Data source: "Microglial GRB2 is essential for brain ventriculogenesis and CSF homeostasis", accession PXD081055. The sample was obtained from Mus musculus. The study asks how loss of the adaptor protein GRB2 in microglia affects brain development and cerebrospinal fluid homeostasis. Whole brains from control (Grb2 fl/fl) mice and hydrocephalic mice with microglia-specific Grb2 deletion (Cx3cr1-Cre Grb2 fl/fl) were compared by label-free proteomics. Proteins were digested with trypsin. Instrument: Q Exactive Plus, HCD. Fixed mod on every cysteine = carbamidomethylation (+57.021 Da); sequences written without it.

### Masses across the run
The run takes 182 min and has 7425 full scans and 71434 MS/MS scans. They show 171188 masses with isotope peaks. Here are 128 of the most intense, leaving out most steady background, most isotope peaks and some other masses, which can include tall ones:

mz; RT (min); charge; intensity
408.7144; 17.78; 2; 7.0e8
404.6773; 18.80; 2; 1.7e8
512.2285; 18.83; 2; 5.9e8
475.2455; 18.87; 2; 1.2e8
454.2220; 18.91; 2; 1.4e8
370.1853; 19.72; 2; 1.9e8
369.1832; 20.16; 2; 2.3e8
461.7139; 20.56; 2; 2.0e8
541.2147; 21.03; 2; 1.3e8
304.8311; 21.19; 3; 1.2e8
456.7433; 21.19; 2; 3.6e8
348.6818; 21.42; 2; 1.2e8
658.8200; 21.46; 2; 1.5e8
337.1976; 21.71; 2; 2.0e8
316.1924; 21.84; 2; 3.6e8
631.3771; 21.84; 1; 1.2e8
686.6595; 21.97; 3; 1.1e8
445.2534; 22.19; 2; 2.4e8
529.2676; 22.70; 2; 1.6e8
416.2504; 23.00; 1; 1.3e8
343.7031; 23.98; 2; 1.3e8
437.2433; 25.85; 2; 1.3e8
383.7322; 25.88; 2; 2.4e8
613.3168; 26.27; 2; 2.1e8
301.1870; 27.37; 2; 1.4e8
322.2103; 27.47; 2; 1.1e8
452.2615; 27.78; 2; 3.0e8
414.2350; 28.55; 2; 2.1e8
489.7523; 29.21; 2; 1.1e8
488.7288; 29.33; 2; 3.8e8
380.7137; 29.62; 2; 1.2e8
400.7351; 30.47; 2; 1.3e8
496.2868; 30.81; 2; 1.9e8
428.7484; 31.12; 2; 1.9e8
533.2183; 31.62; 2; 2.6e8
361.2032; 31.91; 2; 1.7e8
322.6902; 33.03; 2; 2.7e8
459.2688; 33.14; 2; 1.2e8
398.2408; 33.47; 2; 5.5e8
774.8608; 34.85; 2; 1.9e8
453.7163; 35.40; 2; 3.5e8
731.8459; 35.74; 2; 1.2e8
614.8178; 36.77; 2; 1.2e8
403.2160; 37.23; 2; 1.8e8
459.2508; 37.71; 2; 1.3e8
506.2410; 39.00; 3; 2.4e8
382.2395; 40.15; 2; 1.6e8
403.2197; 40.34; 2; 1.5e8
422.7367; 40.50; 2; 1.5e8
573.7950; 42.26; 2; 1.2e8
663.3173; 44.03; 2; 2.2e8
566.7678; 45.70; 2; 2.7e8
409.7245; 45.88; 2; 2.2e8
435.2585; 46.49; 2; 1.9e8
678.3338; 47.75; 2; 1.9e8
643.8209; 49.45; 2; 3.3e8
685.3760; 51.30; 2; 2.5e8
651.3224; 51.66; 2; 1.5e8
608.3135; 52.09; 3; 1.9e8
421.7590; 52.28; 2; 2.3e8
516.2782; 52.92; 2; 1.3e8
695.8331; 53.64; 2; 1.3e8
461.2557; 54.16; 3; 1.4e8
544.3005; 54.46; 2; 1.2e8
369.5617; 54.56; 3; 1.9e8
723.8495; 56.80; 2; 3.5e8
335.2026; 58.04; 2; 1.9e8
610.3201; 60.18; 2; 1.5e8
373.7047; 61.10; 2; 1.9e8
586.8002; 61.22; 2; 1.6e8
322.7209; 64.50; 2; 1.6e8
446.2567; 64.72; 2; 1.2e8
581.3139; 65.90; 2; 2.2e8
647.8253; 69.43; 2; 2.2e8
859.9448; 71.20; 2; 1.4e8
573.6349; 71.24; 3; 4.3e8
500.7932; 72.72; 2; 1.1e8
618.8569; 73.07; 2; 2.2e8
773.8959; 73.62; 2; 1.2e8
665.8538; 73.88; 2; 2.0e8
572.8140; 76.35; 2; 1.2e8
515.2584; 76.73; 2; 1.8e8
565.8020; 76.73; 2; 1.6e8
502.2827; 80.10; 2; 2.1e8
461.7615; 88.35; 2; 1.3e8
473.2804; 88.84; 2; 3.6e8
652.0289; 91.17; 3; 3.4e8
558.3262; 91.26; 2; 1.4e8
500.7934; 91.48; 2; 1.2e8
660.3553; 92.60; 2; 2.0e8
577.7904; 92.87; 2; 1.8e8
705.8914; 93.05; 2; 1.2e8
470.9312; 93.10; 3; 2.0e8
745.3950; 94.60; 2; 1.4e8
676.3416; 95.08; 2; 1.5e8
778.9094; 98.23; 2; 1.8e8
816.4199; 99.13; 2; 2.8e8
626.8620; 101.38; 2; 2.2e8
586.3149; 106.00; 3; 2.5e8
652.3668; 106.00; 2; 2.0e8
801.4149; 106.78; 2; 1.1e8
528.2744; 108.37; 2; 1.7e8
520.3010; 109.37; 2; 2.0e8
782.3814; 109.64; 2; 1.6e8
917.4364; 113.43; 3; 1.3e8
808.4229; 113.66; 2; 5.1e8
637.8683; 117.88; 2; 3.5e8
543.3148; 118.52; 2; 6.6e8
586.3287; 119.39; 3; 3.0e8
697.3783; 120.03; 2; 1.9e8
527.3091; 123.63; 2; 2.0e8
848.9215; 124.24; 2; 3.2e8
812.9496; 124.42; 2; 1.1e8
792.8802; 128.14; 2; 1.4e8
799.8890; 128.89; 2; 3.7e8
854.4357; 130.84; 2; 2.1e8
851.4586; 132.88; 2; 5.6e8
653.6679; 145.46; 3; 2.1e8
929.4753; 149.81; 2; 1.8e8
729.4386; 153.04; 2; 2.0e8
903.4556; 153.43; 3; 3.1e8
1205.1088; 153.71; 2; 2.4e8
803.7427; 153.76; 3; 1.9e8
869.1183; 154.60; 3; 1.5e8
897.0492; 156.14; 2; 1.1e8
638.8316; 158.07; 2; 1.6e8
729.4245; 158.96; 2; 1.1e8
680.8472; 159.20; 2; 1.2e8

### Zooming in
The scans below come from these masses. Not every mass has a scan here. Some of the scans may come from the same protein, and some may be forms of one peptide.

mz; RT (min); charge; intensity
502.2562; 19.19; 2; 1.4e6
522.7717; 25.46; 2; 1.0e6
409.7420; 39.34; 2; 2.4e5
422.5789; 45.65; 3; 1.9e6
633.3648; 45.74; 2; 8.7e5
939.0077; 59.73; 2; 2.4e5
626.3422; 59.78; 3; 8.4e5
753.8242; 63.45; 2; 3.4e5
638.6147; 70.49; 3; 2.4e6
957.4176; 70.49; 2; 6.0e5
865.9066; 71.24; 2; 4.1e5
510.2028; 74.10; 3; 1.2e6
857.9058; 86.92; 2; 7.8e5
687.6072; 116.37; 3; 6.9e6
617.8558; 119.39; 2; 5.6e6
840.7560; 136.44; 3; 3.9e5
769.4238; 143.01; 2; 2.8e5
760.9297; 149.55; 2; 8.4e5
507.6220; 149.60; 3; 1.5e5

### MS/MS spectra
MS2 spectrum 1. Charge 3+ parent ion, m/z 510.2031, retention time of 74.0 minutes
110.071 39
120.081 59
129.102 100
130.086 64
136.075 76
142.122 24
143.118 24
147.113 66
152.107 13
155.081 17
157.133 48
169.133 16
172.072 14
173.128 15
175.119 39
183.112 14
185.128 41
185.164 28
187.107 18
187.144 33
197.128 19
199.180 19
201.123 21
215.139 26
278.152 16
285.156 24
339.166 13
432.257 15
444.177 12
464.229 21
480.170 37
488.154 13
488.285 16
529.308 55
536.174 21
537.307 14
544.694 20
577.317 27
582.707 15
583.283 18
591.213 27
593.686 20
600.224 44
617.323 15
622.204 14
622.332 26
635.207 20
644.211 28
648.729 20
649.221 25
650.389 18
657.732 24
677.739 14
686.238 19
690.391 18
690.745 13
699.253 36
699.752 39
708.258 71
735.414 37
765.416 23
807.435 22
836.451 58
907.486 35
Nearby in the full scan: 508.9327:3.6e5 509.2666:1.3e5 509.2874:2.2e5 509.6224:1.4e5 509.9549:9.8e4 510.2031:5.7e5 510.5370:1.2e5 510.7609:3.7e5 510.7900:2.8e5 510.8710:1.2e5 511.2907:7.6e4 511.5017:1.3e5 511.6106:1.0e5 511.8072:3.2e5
Explained peaks: 147.113: y1 | 278.152: y2 | 600.224: y9++ | 657.732: y10++ | 708.258: y11++ | 215.139: b2 | 129.102: y1-H2O | 130.086: y1-NH3 | 591.213: y9-H2O++ | 648.729: y10-H2O++ | 649.221: y10-NH3++ | 699.253: y11-H2O++ | 197.128: b2-H2O | 187.144: a2 | 120.081: F immonium | 136.075: Y immonium | 699.752: y11-H2O++ isotope
First choice: LTDSQNFDEYMK plus a calcium ion in place of two protons (+37.947 Da), site not determined (prob. 40%)
Protein: Fatty acid-binding protein, brain (Fabp7, P51880), if the peptide is right

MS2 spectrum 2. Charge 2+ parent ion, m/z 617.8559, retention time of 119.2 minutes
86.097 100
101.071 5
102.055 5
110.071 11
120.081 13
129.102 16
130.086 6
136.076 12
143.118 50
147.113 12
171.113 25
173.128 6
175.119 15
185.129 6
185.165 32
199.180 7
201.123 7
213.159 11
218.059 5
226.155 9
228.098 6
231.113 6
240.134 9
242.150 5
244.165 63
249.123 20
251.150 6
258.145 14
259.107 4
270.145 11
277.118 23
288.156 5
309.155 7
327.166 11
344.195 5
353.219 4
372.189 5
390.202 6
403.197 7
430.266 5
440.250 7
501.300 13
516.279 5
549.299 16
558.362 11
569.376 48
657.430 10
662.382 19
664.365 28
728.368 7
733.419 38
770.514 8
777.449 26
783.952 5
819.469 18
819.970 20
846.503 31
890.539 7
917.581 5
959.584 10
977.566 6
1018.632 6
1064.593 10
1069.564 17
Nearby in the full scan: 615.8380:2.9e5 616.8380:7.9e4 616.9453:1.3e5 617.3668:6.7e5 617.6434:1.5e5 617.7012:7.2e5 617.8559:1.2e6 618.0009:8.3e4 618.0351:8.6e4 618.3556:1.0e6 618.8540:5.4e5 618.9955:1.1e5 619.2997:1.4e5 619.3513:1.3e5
Explained peaks: 147.113: y1 | 244.165: y2 | 501.300: y5 | 664.365: y6 | 777.449: y7 | 890.539: y8 | 977.566: y9 | 1064.593: y10 | 171.113: b2 | 258.145: b3 | 129.102: y1-H2O | 130.086: y1-NH3 | 226.155: y2-H2O | 240.134: b3-H2O | 327.166: b4-H2O | 440.250: b5-H2O | 143.118: a2 | 173.128: internal LS-CO | 201.123: internal LS | 270.145: internal LSS-H2O | 288.156: internal LSS | 86.097: L/I immonium | 136.076: Y immonium
First choice: GLSSLLYGSIPK (prob. 99%)
Protein: Tricarboxylate transport protein, mitochondrial (Slc25a1, Q8JZU2)

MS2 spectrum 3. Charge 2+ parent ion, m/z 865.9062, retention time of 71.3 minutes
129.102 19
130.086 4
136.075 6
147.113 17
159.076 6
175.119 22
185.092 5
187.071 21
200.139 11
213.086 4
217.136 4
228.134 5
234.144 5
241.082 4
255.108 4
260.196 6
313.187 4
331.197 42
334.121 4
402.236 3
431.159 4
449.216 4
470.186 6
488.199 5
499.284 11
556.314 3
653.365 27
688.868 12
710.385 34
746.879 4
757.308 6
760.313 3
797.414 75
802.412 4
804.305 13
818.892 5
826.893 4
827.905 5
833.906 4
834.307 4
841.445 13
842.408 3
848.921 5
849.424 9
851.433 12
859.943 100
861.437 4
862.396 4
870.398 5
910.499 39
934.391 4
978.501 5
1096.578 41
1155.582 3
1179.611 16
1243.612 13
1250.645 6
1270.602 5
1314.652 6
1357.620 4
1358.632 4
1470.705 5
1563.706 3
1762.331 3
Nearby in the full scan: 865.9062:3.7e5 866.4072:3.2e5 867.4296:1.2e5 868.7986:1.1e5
Explained peaks: 147.113: y1 | 234.144: y2 | 331.197: y3 | 402.236: y4 | 499.284: y5 | 556.314: y6 | 653.365: y7 | 710.385: y8 | 797.414: y9 | 910.499: y10 | 1096.578: y11 | 1243.612: y12 | 1314.652: y13 | 187.071: b2 | 488.199: b5 | 934.391: b8 | 129.102: y1-H2O | 130.086: y1-NH3 | 313.187: y3-H2O | 1179.611: y12-CH4SO | 1250.645: y13-CH4SO | 470.186: b5-H2O | 870.398: b8-CH4SO | 159.076: a2 | 833.906: prec-CH4SO++ | 185.092: internal PS | 334.121: internal M(+15.99)W
First choice: GEETAM(+15.99)WISGPGPAPSK (prob. 99%)
Protein: cAMP and cAMP-inhibited cGMP 3',5'-cyclic phosphodiesterase 10A (Pde10a, Q8CA95)

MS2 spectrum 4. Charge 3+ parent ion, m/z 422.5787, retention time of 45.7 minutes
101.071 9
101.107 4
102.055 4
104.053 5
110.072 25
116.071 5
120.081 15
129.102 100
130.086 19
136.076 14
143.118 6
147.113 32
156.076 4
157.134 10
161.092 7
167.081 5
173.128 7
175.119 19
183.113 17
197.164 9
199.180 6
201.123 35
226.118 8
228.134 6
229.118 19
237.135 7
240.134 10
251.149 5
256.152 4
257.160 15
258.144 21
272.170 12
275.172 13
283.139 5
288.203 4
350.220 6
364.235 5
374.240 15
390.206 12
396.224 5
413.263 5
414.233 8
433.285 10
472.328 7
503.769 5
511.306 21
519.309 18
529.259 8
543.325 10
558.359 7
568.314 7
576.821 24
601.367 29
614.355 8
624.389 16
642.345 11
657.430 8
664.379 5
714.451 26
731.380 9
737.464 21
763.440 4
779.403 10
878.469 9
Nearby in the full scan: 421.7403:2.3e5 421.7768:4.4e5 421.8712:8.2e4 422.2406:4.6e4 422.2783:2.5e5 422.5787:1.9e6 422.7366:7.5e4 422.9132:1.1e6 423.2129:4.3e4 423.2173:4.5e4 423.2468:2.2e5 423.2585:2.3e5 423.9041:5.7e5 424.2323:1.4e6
Explained peaks: 147.113: y1 | 275.172: y2 | 374.240: y3 | 511.306: y4 | 256.152: y4++ | 624.389: y5 | 737.464: y6 | 433.285: y7++ | 519.309: y9++ | 576.821: y10++ | 229.118: b2 | 529.259: b5 | 642.345: b6 | 129.102: y1-H2O | 130.086: y1-NH3 | 257.160: y2-H2O | 568.314: y10-NH3++ | 201.123: a2 | 258.144: a3 | 614.355: a6 | 350.220: internal IHV | 364.235: internal LIH | 414.233: internal GDKL | 101.071: Q immonium | 101.107: K immonium | 110.072: H immonium
First choice: LDGDKLIHVQK (prob. 99%)
Protein: Fatty acid-binding protein, brain (Fabp7, P51880)

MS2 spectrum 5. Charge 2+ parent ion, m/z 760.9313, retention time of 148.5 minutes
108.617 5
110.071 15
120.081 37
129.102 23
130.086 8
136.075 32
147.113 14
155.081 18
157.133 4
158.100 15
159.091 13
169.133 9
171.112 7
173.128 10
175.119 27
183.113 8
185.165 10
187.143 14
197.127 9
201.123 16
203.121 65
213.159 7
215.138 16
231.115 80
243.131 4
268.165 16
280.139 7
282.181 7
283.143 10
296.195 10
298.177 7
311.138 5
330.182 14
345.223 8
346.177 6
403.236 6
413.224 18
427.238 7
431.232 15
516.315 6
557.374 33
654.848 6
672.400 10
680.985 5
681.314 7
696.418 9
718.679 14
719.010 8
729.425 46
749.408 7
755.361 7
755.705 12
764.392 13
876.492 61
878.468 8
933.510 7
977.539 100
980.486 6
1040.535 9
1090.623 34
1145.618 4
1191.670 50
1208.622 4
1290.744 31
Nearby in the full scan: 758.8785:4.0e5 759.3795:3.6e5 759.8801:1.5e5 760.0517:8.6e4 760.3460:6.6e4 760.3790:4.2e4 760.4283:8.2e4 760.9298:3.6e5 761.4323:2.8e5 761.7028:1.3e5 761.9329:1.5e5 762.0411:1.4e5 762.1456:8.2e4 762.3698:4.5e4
Explained peaks: 175.119: y1 | 345.223: y3 | 557.374: y5 | 672.400: y6 | 729.425: y7 | 876.492: y8 | 977.539: y9 | 1090.623: y10 | 1191.670: y11 | 1290.744: y12 | 231.115: b2 | 330.182: b3 | 431.232: b4 | 413.224: b4-H2O | 203.121: a2 | 403.236: a4 | 171.112: internal VA | 173.128: internal VT-CO | 183.113: internal VT-H2O | 185.165: internal IV-CO | 187.143: internal TL-CO | 197.127: internal TL-H2O | 201.123: internal VT | 213.159: internal IV | 215.138: internal TL | 120.081: F immonium
First choice: MVVTLTFGDIVAVR (prob. 99%)
Protein: Fatty acid-binding protein, brain (Fabp7, P51880)

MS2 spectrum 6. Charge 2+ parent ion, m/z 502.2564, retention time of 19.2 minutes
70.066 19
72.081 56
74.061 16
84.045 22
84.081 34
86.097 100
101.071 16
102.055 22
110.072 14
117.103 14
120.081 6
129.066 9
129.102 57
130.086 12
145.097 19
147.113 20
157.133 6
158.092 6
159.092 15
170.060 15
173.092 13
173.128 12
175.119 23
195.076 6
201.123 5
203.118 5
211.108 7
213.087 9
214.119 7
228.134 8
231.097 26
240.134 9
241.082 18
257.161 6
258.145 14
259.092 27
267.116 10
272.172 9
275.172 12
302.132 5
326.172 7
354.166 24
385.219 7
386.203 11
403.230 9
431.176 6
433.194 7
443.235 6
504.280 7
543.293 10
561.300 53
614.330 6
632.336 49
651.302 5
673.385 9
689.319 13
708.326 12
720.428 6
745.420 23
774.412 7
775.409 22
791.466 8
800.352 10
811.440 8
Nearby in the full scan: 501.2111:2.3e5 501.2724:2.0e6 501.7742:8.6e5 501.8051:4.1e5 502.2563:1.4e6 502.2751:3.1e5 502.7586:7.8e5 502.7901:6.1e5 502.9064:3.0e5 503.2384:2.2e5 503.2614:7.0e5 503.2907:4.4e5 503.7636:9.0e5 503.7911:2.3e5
Explained peaks: 147.113: y1 | 275.172: y2 | 403.230: y3 | 504.280: y4 | 561.300: y5 | 632.336: y6 | 745.420: y7 | 259.092: b2 | 129.102: y1-H2O | 130.086: y1-NH3 | 257.161: y2-H2O | 258.145: y2-NH3 | 385.219: y3-H2O | 386.203: y3-NH3 | 543.293: y5-H2O | 614.330: y6-H2O | 241.082: b2-H2O | 354.166: b3-H2O | 102.055: a1 | 231.097: a2 | 129.066: internal AG | 74.061: T immonium | 84.045: E-H2O immonium | 84.081: K-NH3 immonium | 86.097: L/I immonium | 101.071: Q immonium
First choice: EELAGTQQK (prob. 99%)
Protein: Kinesin light chain 2 (Klc2, O88448)

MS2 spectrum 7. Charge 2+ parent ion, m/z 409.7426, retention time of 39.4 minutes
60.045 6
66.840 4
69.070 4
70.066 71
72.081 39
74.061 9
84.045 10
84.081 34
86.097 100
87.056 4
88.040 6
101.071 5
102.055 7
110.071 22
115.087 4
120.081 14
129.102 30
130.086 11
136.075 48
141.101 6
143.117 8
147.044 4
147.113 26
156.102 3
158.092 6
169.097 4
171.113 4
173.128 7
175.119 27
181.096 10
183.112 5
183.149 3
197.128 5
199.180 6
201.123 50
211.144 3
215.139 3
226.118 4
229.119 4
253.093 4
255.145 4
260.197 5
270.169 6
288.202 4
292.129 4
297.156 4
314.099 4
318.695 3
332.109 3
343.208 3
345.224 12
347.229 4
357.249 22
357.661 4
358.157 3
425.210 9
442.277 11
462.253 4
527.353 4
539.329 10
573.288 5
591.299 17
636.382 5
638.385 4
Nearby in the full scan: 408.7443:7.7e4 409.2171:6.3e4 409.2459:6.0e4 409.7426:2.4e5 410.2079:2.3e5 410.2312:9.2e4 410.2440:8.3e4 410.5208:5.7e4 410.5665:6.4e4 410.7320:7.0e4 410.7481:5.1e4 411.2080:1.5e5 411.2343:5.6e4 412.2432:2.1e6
Explained peaks: 147.113: y1 | 260.197: y2 | 357.249: y3 | 527.353: y5 | 292.129: b2 | 129.102: y1-H2O | 130.086: y1-NH3 | 638.385: y6-NH3 | 143.117: internal AV-CO | 171.113: internal AV | 183.149: internal PL-CO | 197.128: internal VP | 211.144: internal PL | 70.066: P immonium | 72.081: V immonium | 84.045: Q-NH3 immonium | 84.081: K-NH3 immonium | 86.097: L/I immonium | 101.071: Q immonium | 136.075: Y immonium
First choice: YQAVPLK (prob. 95%)
Protein: ATP-binding cassette sub-family C member 8 (Abcc8, B2RUS7)

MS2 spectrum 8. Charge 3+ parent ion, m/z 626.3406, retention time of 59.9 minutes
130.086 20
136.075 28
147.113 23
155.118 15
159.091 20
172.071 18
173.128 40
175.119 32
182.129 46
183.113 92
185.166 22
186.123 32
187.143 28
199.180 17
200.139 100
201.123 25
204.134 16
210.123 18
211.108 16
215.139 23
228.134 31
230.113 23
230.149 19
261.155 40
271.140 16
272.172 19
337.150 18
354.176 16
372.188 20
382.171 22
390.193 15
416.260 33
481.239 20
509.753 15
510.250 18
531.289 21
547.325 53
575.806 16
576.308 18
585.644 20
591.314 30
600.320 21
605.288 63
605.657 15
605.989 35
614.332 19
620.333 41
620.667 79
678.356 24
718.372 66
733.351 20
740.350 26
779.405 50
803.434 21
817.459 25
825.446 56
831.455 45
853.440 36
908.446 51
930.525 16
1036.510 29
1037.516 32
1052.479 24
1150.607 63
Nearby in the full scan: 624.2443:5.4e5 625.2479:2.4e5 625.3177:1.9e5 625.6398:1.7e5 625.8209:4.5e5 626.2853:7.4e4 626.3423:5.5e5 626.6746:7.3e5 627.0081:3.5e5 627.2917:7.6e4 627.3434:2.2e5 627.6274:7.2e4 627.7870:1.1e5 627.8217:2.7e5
Explained peaks: none
First choice: no reliable match

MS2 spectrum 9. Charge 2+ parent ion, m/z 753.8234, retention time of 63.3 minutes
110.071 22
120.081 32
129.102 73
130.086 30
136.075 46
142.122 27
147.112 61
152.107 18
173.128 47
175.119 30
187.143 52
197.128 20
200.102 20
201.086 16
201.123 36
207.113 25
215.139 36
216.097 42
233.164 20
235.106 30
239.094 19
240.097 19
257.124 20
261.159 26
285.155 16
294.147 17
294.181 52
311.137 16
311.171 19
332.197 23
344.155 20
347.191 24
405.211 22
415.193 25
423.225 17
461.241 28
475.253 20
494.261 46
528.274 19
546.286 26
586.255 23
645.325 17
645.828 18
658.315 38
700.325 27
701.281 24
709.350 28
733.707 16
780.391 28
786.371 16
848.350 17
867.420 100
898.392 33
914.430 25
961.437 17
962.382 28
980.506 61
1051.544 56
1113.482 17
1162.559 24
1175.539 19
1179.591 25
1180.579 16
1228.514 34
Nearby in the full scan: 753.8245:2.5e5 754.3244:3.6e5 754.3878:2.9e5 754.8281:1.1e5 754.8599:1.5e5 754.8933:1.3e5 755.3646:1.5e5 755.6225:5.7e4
Explained peaks: 147.112: y1 | 294.147: y2 | 586.255: y4 | 701.281: y5 | 848.350: y6 | 962.382: y7 | 215.139: b2 | 129.102: y1-H2O | 130.086: y1-NH3 | 898.392: y7-CH4SO | 1113.482: y9-CH4SO | 1228.514: y10-CH4SO | 197.128: b2-H2O | 187.143: a2 | 120.081: F immonium | 136.075: Y immonium
First choice: LTDSQNFDEYM(+15.99)K (prob. 99%)
Protein: Fatty acid-binding protein, brain (Fabp7, P51880)

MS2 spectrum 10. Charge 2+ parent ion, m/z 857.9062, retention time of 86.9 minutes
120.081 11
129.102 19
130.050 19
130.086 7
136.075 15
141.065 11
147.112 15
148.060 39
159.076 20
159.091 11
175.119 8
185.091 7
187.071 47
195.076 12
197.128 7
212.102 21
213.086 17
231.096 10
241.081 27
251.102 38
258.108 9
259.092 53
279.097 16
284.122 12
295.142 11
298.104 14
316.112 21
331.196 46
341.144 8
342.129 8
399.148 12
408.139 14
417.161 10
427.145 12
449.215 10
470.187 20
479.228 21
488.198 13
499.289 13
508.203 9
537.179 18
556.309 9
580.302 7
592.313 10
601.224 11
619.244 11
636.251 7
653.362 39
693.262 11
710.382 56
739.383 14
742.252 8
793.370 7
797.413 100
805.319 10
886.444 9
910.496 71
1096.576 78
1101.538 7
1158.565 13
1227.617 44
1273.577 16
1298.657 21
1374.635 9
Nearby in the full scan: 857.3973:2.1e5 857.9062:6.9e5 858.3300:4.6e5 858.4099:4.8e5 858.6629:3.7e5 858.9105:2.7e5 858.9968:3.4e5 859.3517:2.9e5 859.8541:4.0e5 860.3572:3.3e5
Relative to scan 3, the neutral mass is about 16.00 Da lighter. The peaks in common include that scan's y3, y5, y6, y7, y8, y9, y10 and y11. Moved by the same mass: scan 3's y12 to 1227.617, y13 to 1298.657.
Explained peaks: 147.112: y1 | 331.196: y3 | 499.289: y5 | 556.309: y6 | 653.362: y7 | 710.382: y8 | 797.413: y9 | 910.496: y10 | 1096.576: y11 | 1227.617: y12 | 1298.657: y13 | 187.071: b2 | 316.112: b3 | 417.161: b4 | 488.198: b5 | 619.244: b6 | 805.319: b7 | 129.102: y1-H2O | 130.086: y1-NH3 | 298.104: b3-H2O | 399.148: b4-H2O | 470.187: b5-H2O | 601.224: b6-H2O | 159.076: a2 | 185.091: internal PS | 212.102: internal GPG | 213.086: internal ET-H2O | 231.096: internal ET | 241.081: internal EE-H2O | 259.092: internal EE | 159.091: W immonium
First choice: GEETAMWISGPGPAPSK (prob. 99%)
Protein: cAMP and cAMP-inhibited cGMP 3',5'-cyclic phosphodiesterase 10A (Pde10a, Q8CA95)

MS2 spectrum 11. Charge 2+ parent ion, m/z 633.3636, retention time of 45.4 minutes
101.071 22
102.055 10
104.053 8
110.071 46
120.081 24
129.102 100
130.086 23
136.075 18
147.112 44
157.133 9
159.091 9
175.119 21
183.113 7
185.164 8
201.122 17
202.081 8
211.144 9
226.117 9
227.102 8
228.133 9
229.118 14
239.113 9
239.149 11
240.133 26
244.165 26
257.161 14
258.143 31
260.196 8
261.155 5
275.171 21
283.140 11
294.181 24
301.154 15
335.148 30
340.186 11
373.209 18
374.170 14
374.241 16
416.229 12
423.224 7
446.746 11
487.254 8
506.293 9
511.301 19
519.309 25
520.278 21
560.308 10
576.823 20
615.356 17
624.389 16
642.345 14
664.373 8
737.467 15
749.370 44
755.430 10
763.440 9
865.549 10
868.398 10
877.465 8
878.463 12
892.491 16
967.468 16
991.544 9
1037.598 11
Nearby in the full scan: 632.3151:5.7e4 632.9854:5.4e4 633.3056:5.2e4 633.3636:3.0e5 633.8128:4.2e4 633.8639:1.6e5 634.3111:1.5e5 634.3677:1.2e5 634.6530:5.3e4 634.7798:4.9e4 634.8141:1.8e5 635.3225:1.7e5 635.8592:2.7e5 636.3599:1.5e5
The same neutral mass as scan 4, in a different charge state and at about the same time. Recurring here: scan 4's y1, y2, y3, y4, y5, y6, y9++ and y10++.
Explained peaks: 147.112: y1 | 275.171: y2 | 374.241: y3 | 511.301: y4 | 624.389: y5 | 737.467: y6 | 865.549: y7 | 1037.598: y9 | 519.309: y9++ | 576.823: y10++ | 229.118: b2 | 642.345: b6 | 755.430: b7 | 892.491: b8 | 446.746: b8++ | 991.544: b9 | 560.308: b10++ | 129.102: y1-H2O | 130.086: y1-NH3 | 257.161: y2-H2O | 201.122: a2 | 258.143: a3 | 101.071: Q immonium | 110.071: H immonium
First choice: LDGDKLIHVQK (prob. 99%)
Protein: Fatty acid-binding protein, brain (Fabp7, P51880)

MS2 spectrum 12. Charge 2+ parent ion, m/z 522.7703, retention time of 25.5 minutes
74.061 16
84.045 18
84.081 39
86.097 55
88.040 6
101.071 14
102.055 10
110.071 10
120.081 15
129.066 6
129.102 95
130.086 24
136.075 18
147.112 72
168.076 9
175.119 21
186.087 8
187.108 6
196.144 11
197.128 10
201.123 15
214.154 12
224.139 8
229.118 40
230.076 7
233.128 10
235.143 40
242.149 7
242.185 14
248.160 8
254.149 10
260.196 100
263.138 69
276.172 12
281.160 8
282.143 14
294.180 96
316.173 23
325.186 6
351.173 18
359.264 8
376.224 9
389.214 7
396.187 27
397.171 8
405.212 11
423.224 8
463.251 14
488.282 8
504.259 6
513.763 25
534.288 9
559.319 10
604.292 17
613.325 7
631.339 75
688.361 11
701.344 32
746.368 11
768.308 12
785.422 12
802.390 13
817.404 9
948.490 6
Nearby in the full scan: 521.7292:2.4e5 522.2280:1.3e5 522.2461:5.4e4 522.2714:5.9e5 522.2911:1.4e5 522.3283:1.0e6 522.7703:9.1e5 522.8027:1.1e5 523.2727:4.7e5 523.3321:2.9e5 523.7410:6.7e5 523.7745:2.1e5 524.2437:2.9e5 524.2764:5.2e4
Explained peaks: 147.112: y1 | 248.160: y2 | 463.251: y4 | 534.288: y5 | 631.339: y6 | 316.173: y6++ | 746.368: y7 | 186.087: b2 | 129.102: y1-H2O | 130.086: y1-NH3 | 613.325: y6-H2O | 168.076: b2-H2O | 281.160: b3-H2O | 282.143: b3-NH3 | 396.187: b4-H2O | 397.171: b4-NH3 | 101.071: a1 | 513.763: prec-H2O++ | 74.061: T immonium | 84.045: Q-NH3 immonium | 84.081: K-NH3 immonium | 86.097: L/I immonium | 88.040: D immonium
First choice: QGLDPASQTK (prob. 99%)
Protein: Kinesin light chain 2 (Klc2, O88448)
Probably co-isolated: NDEEAVVDR (2+, m/z 523.74): 175.119: y1 | 230.076: b2 | 389.214: y3 | 488.282: y4 | 559.319: y5 | 688.361: y6 | 817.404: y7

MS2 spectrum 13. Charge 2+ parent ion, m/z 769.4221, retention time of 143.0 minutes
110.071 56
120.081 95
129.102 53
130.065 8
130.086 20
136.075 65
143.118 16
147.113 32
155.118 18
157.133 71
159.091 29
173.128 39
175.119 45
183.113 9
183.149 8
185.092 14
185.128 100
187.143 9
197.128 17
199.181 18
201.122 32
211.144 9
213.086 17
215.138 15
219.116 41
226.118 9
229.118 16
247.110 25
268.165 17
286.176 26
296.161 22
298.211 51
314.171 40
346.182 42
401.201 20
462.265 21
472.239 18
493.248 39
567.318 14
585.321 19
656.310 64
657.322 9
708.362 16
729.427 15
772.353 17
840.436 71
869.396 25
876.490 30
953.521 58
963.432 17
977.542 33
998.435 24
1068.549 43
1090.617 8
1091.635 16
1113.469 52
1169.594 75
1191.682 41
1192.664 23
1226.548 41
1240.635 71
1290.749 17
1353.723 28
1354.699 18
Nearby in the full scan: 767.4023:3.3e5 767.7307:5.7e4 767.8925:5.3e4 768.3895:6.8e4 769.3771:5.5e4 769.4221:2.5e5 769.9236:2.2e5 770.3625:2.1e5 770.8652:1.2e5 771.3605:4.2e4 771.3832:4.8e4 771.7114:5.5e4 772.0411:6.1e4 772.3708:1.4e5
Explained peaks: 175.119: y1 | 346.182: y3 | 493.248: y4 | 656.310: y5 | 840.436: y7 | 953.521: y8 | 1068.549: y9 | 1169.594: y10 | 1240.635: y11 | 1353.723: y12 | 185.128: b2 | 298.211: b3 | 585.321: b6 | 1192.664: b11 | 567.318: b6-H2O | 157.133: a2 | 201.122: internal DL-CO | 229.118: internal DL | 268.165: internal IAT-H2O | 286.176: internal IAT | 401.201: internal IATD | 120.081: F immonium | 136.075: Y immonium
First choice: AIIATDLALYFGNR (prob. 99%)
Protein: cAMP and cAMP-inhibited cGMP 3',5'-cyclic phosphodiesterase 10A (Pde10a, Q8CA95)

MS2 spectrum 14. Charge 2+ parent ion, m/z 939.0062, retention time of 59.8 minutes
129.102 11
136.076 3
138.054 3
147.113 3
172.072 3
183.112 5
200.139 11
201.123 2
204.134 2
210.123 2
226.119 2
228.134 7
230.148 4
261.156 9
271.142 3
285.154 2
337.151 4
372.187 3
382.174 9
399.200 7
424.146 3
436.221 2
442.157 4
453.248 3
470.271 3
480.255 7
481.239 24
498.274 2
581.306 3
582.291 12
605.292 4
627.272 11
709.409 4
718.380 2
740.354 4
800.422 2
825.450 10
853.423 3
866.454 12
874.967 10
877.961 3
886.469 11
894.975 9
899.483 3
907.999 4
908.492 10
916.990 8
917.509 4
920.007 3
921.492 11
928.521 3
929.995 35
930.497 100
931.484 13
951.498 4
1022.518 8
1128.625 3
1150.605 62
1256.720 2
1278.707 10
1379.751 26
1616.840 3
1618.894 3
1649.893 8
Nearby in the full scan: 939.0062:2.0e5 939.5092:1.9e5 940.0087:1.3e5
Explained peaks: 147.113: y1 | 204.134: y2 | 261.156: y3 | 627.272: y6 | 740.354: y7 | 853.423: y8 | 1150.605: y11 | 1278.707: y12 | 1379.751: y13 | 1649.893: y16 | 825.450: y16++ | 874.967: y17++ | 228.134: b2 | 285.154: b3 | 399.200: b4 | 498.274: b5 | 1616.840: b15 | 129.102: y1-H2O | 866.454: y17-NH3++ | 210.123: b2-H2O | 382.174: b4-NH3 | 480.255: b5-H2O | 481.239: b5-NH3 | 581.306: b6-H2O | 582.291: b6-NH3 | 709.409: b7-H2O | 908.492: b9-NH3 | 800.422: b15-NH3++ | 200.139: a2 | 470.271: a5 | 929.995: prec-H2O++ | 930.497: prec-NH3++ | 172.072: internal GN | 183.112: internal VT-H2O | 201.123: internal VT | 230.148: internal TK | 271.142: internal VGN | 372.187: internal GNVT | 424.146: internal SQE(+21.98)G
First choice: QVGNVTKPTVIISQEGGK with a sodium ion in place of a proton (+21.982 Da) (unlocalised) (prob. 90%)
Protein: Fatty acid-binding protein, brain (Fabp7, P51880)

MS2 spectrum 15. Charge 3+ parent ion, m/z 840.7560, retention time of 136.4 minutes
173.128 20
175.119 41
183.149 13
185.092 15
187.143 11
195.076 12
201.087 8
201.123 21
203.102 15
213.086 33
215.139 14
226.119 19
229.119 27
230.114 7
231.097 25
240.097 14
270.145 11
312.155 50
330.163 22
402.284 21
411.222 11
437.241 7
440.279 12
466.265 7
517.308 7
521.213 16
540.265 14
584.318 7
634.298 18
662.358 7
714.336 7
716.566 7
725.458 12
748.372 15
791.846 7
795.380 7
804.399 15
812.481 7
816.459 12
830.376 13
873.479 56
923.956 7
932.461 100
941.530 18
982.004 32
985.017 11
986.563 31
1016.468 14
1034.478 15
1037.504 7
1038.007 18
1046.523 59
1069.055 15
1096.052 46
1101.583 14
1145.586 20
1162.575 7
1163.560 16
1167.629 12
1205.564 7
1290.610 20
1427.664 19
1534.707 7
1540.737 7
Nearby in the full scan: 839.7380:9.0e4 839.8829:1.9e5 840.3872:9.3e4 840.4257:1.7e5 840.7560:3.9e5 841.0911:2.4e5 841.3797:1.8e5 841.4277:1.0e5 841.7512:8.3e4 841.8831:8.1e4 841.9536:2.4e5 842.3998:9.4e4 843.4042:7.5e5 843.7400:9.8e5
Explained peaks: none
First choice: unassigned

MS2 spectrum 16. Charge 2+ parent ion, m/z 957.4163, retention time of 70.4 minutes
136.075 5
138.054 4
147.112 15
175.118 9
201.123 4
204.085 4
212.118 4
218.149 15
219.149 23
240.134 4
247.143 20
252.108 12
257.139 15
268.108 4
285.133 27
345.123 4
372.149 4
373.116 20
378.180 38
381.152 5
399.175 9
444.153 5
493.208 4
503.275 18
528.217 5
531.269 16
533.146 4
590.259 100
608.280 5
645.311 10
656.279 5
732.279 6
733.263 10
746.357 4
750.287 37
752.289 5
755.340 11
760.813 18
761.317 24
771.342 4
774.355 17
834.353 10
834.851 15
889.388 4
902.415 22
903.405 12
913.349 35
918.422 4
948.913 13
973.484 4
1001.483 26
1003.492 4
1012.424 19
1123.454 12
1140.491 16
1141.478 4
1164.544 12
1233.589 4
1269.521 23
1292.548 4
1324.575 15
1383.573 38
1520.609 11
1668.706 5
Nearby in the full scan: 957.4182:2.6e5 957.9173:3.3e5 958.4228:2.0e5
Explained peaks: 147.112: y1 | 218.149: y2 | 378.180: y3 | 493.208: y4 | 590.259: y5 | 750.287: y6 | 913.349: y7 | 1012.424: y8 | 1140.491: y9 | 1269.521: y10 | 1383.573: y11 | 1520.609: y12 | 760.813: y12++ | 834.353: y13++ | 247.143: b2 | 531.269: b4 | 645.311: b5 | 774.355: b6 | 902.415: b7 | 1001.483: b8 | 1164.544: b9 | 1324.575: b10 | 201.123: y2-NH3 | 732.279: y6-H2O | 733.263: y6-NH3 | 1123.454: y9-NH3 | 219.149: a2 | 503.275: a4 | 746.357: a6 | 973.484: a8 | 948.913: prec-NH3++ | 252.108: internal HN | 257.139: internal FH-CO | 285.133: internal FH | 372.149: internal NEQ | 373.116: internal CPD | 381.152: internal HNE | 399.175: internal FHN | 444.153: internal PDCA | 528.217: internal FHNE | 533.146: internal CPDC | 136.075: Y immonium | 761.317: y12++ isotope | 834.851: y13++ isotope
First choice: FVFHNEQVYCPDCAK (prob. 99%)
Protein: Four and a half LIM domains protein 1 (Fhl1, P97447)

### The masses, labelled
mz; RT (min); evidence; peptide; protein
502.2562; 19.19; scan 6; EELAGTQQK; Klc2
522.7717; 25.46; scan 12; QGLDPASQTK; Klc2
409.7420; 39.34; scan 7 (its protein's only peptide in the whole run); YQAVPLK; Abcc8 (rests on one peptide)
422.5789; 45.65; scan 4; LDGDKLIHVQK; Fabp7
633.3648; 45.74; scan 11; LDGDKLIHVQK; Fabp7
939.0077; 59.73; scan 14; QVGNVTKPTVIISQEGGK + a sodium ion in place of a proton (+21.982 Da) (site open); Fabp7
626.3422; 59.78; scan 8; unknown; -
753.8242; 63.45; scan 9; LTDSQNFDEYM(+15.99)K; Fabp7
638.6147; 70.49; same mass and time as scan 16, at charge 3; FVFHNEQVYCPDCAK; Fhl1
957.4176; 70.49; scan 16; FVFHNEQVYCPDCAK; Fhl1
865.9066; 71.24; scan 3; GEETAM(+15.99)WISGPGPAPSK; Pde10a
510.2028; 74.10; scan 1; LTDSQNFDEYMK, carrying a calcium ion in place of two protons (+37.947 Da) at an undetermined site (only a guess); Fabp7, if the peptide is right
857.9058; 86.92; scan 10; GEETAMWISGPGPAPSK; Pde10a
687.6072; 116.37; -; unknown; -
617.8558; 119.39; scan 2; GLSSLLYGSIPK; Slc25a1
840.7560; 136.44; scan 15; unknown; -
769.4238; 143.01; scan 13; AIIATDLALYFGNR; Pde10a
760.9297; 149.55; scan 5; MVVTLTFGDIVAVR; Fabp7
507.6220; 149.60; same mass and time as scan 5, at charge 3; MVVTLTFGDIVAVR; Fabp7

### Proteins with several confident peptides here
- Scans 3, 10 and 13: 2 peptides of cAMP and cAMP-inhibited cGMP 3',5'-cyclic phosphodiesterase 10A (Pde10a, Q8CA95). These scans cover residues 623-636 and 762-778 of its 790 residues.
- Scans 4, 5, 9, 11 and 14: 4 peptides of Fatty acid-binding protein, brain (Fabp7, P51880). These scans cover residues 11-22, 32-49, 87-97 and 114-127 of its 132 residues. Scan 1 may belong here too.
- Scans 6 and 12: 2 peptides of Kinesin light chain 2 (Klc2, O88448). These scans cover residues 111-119 and 479-488 of its 599 residues.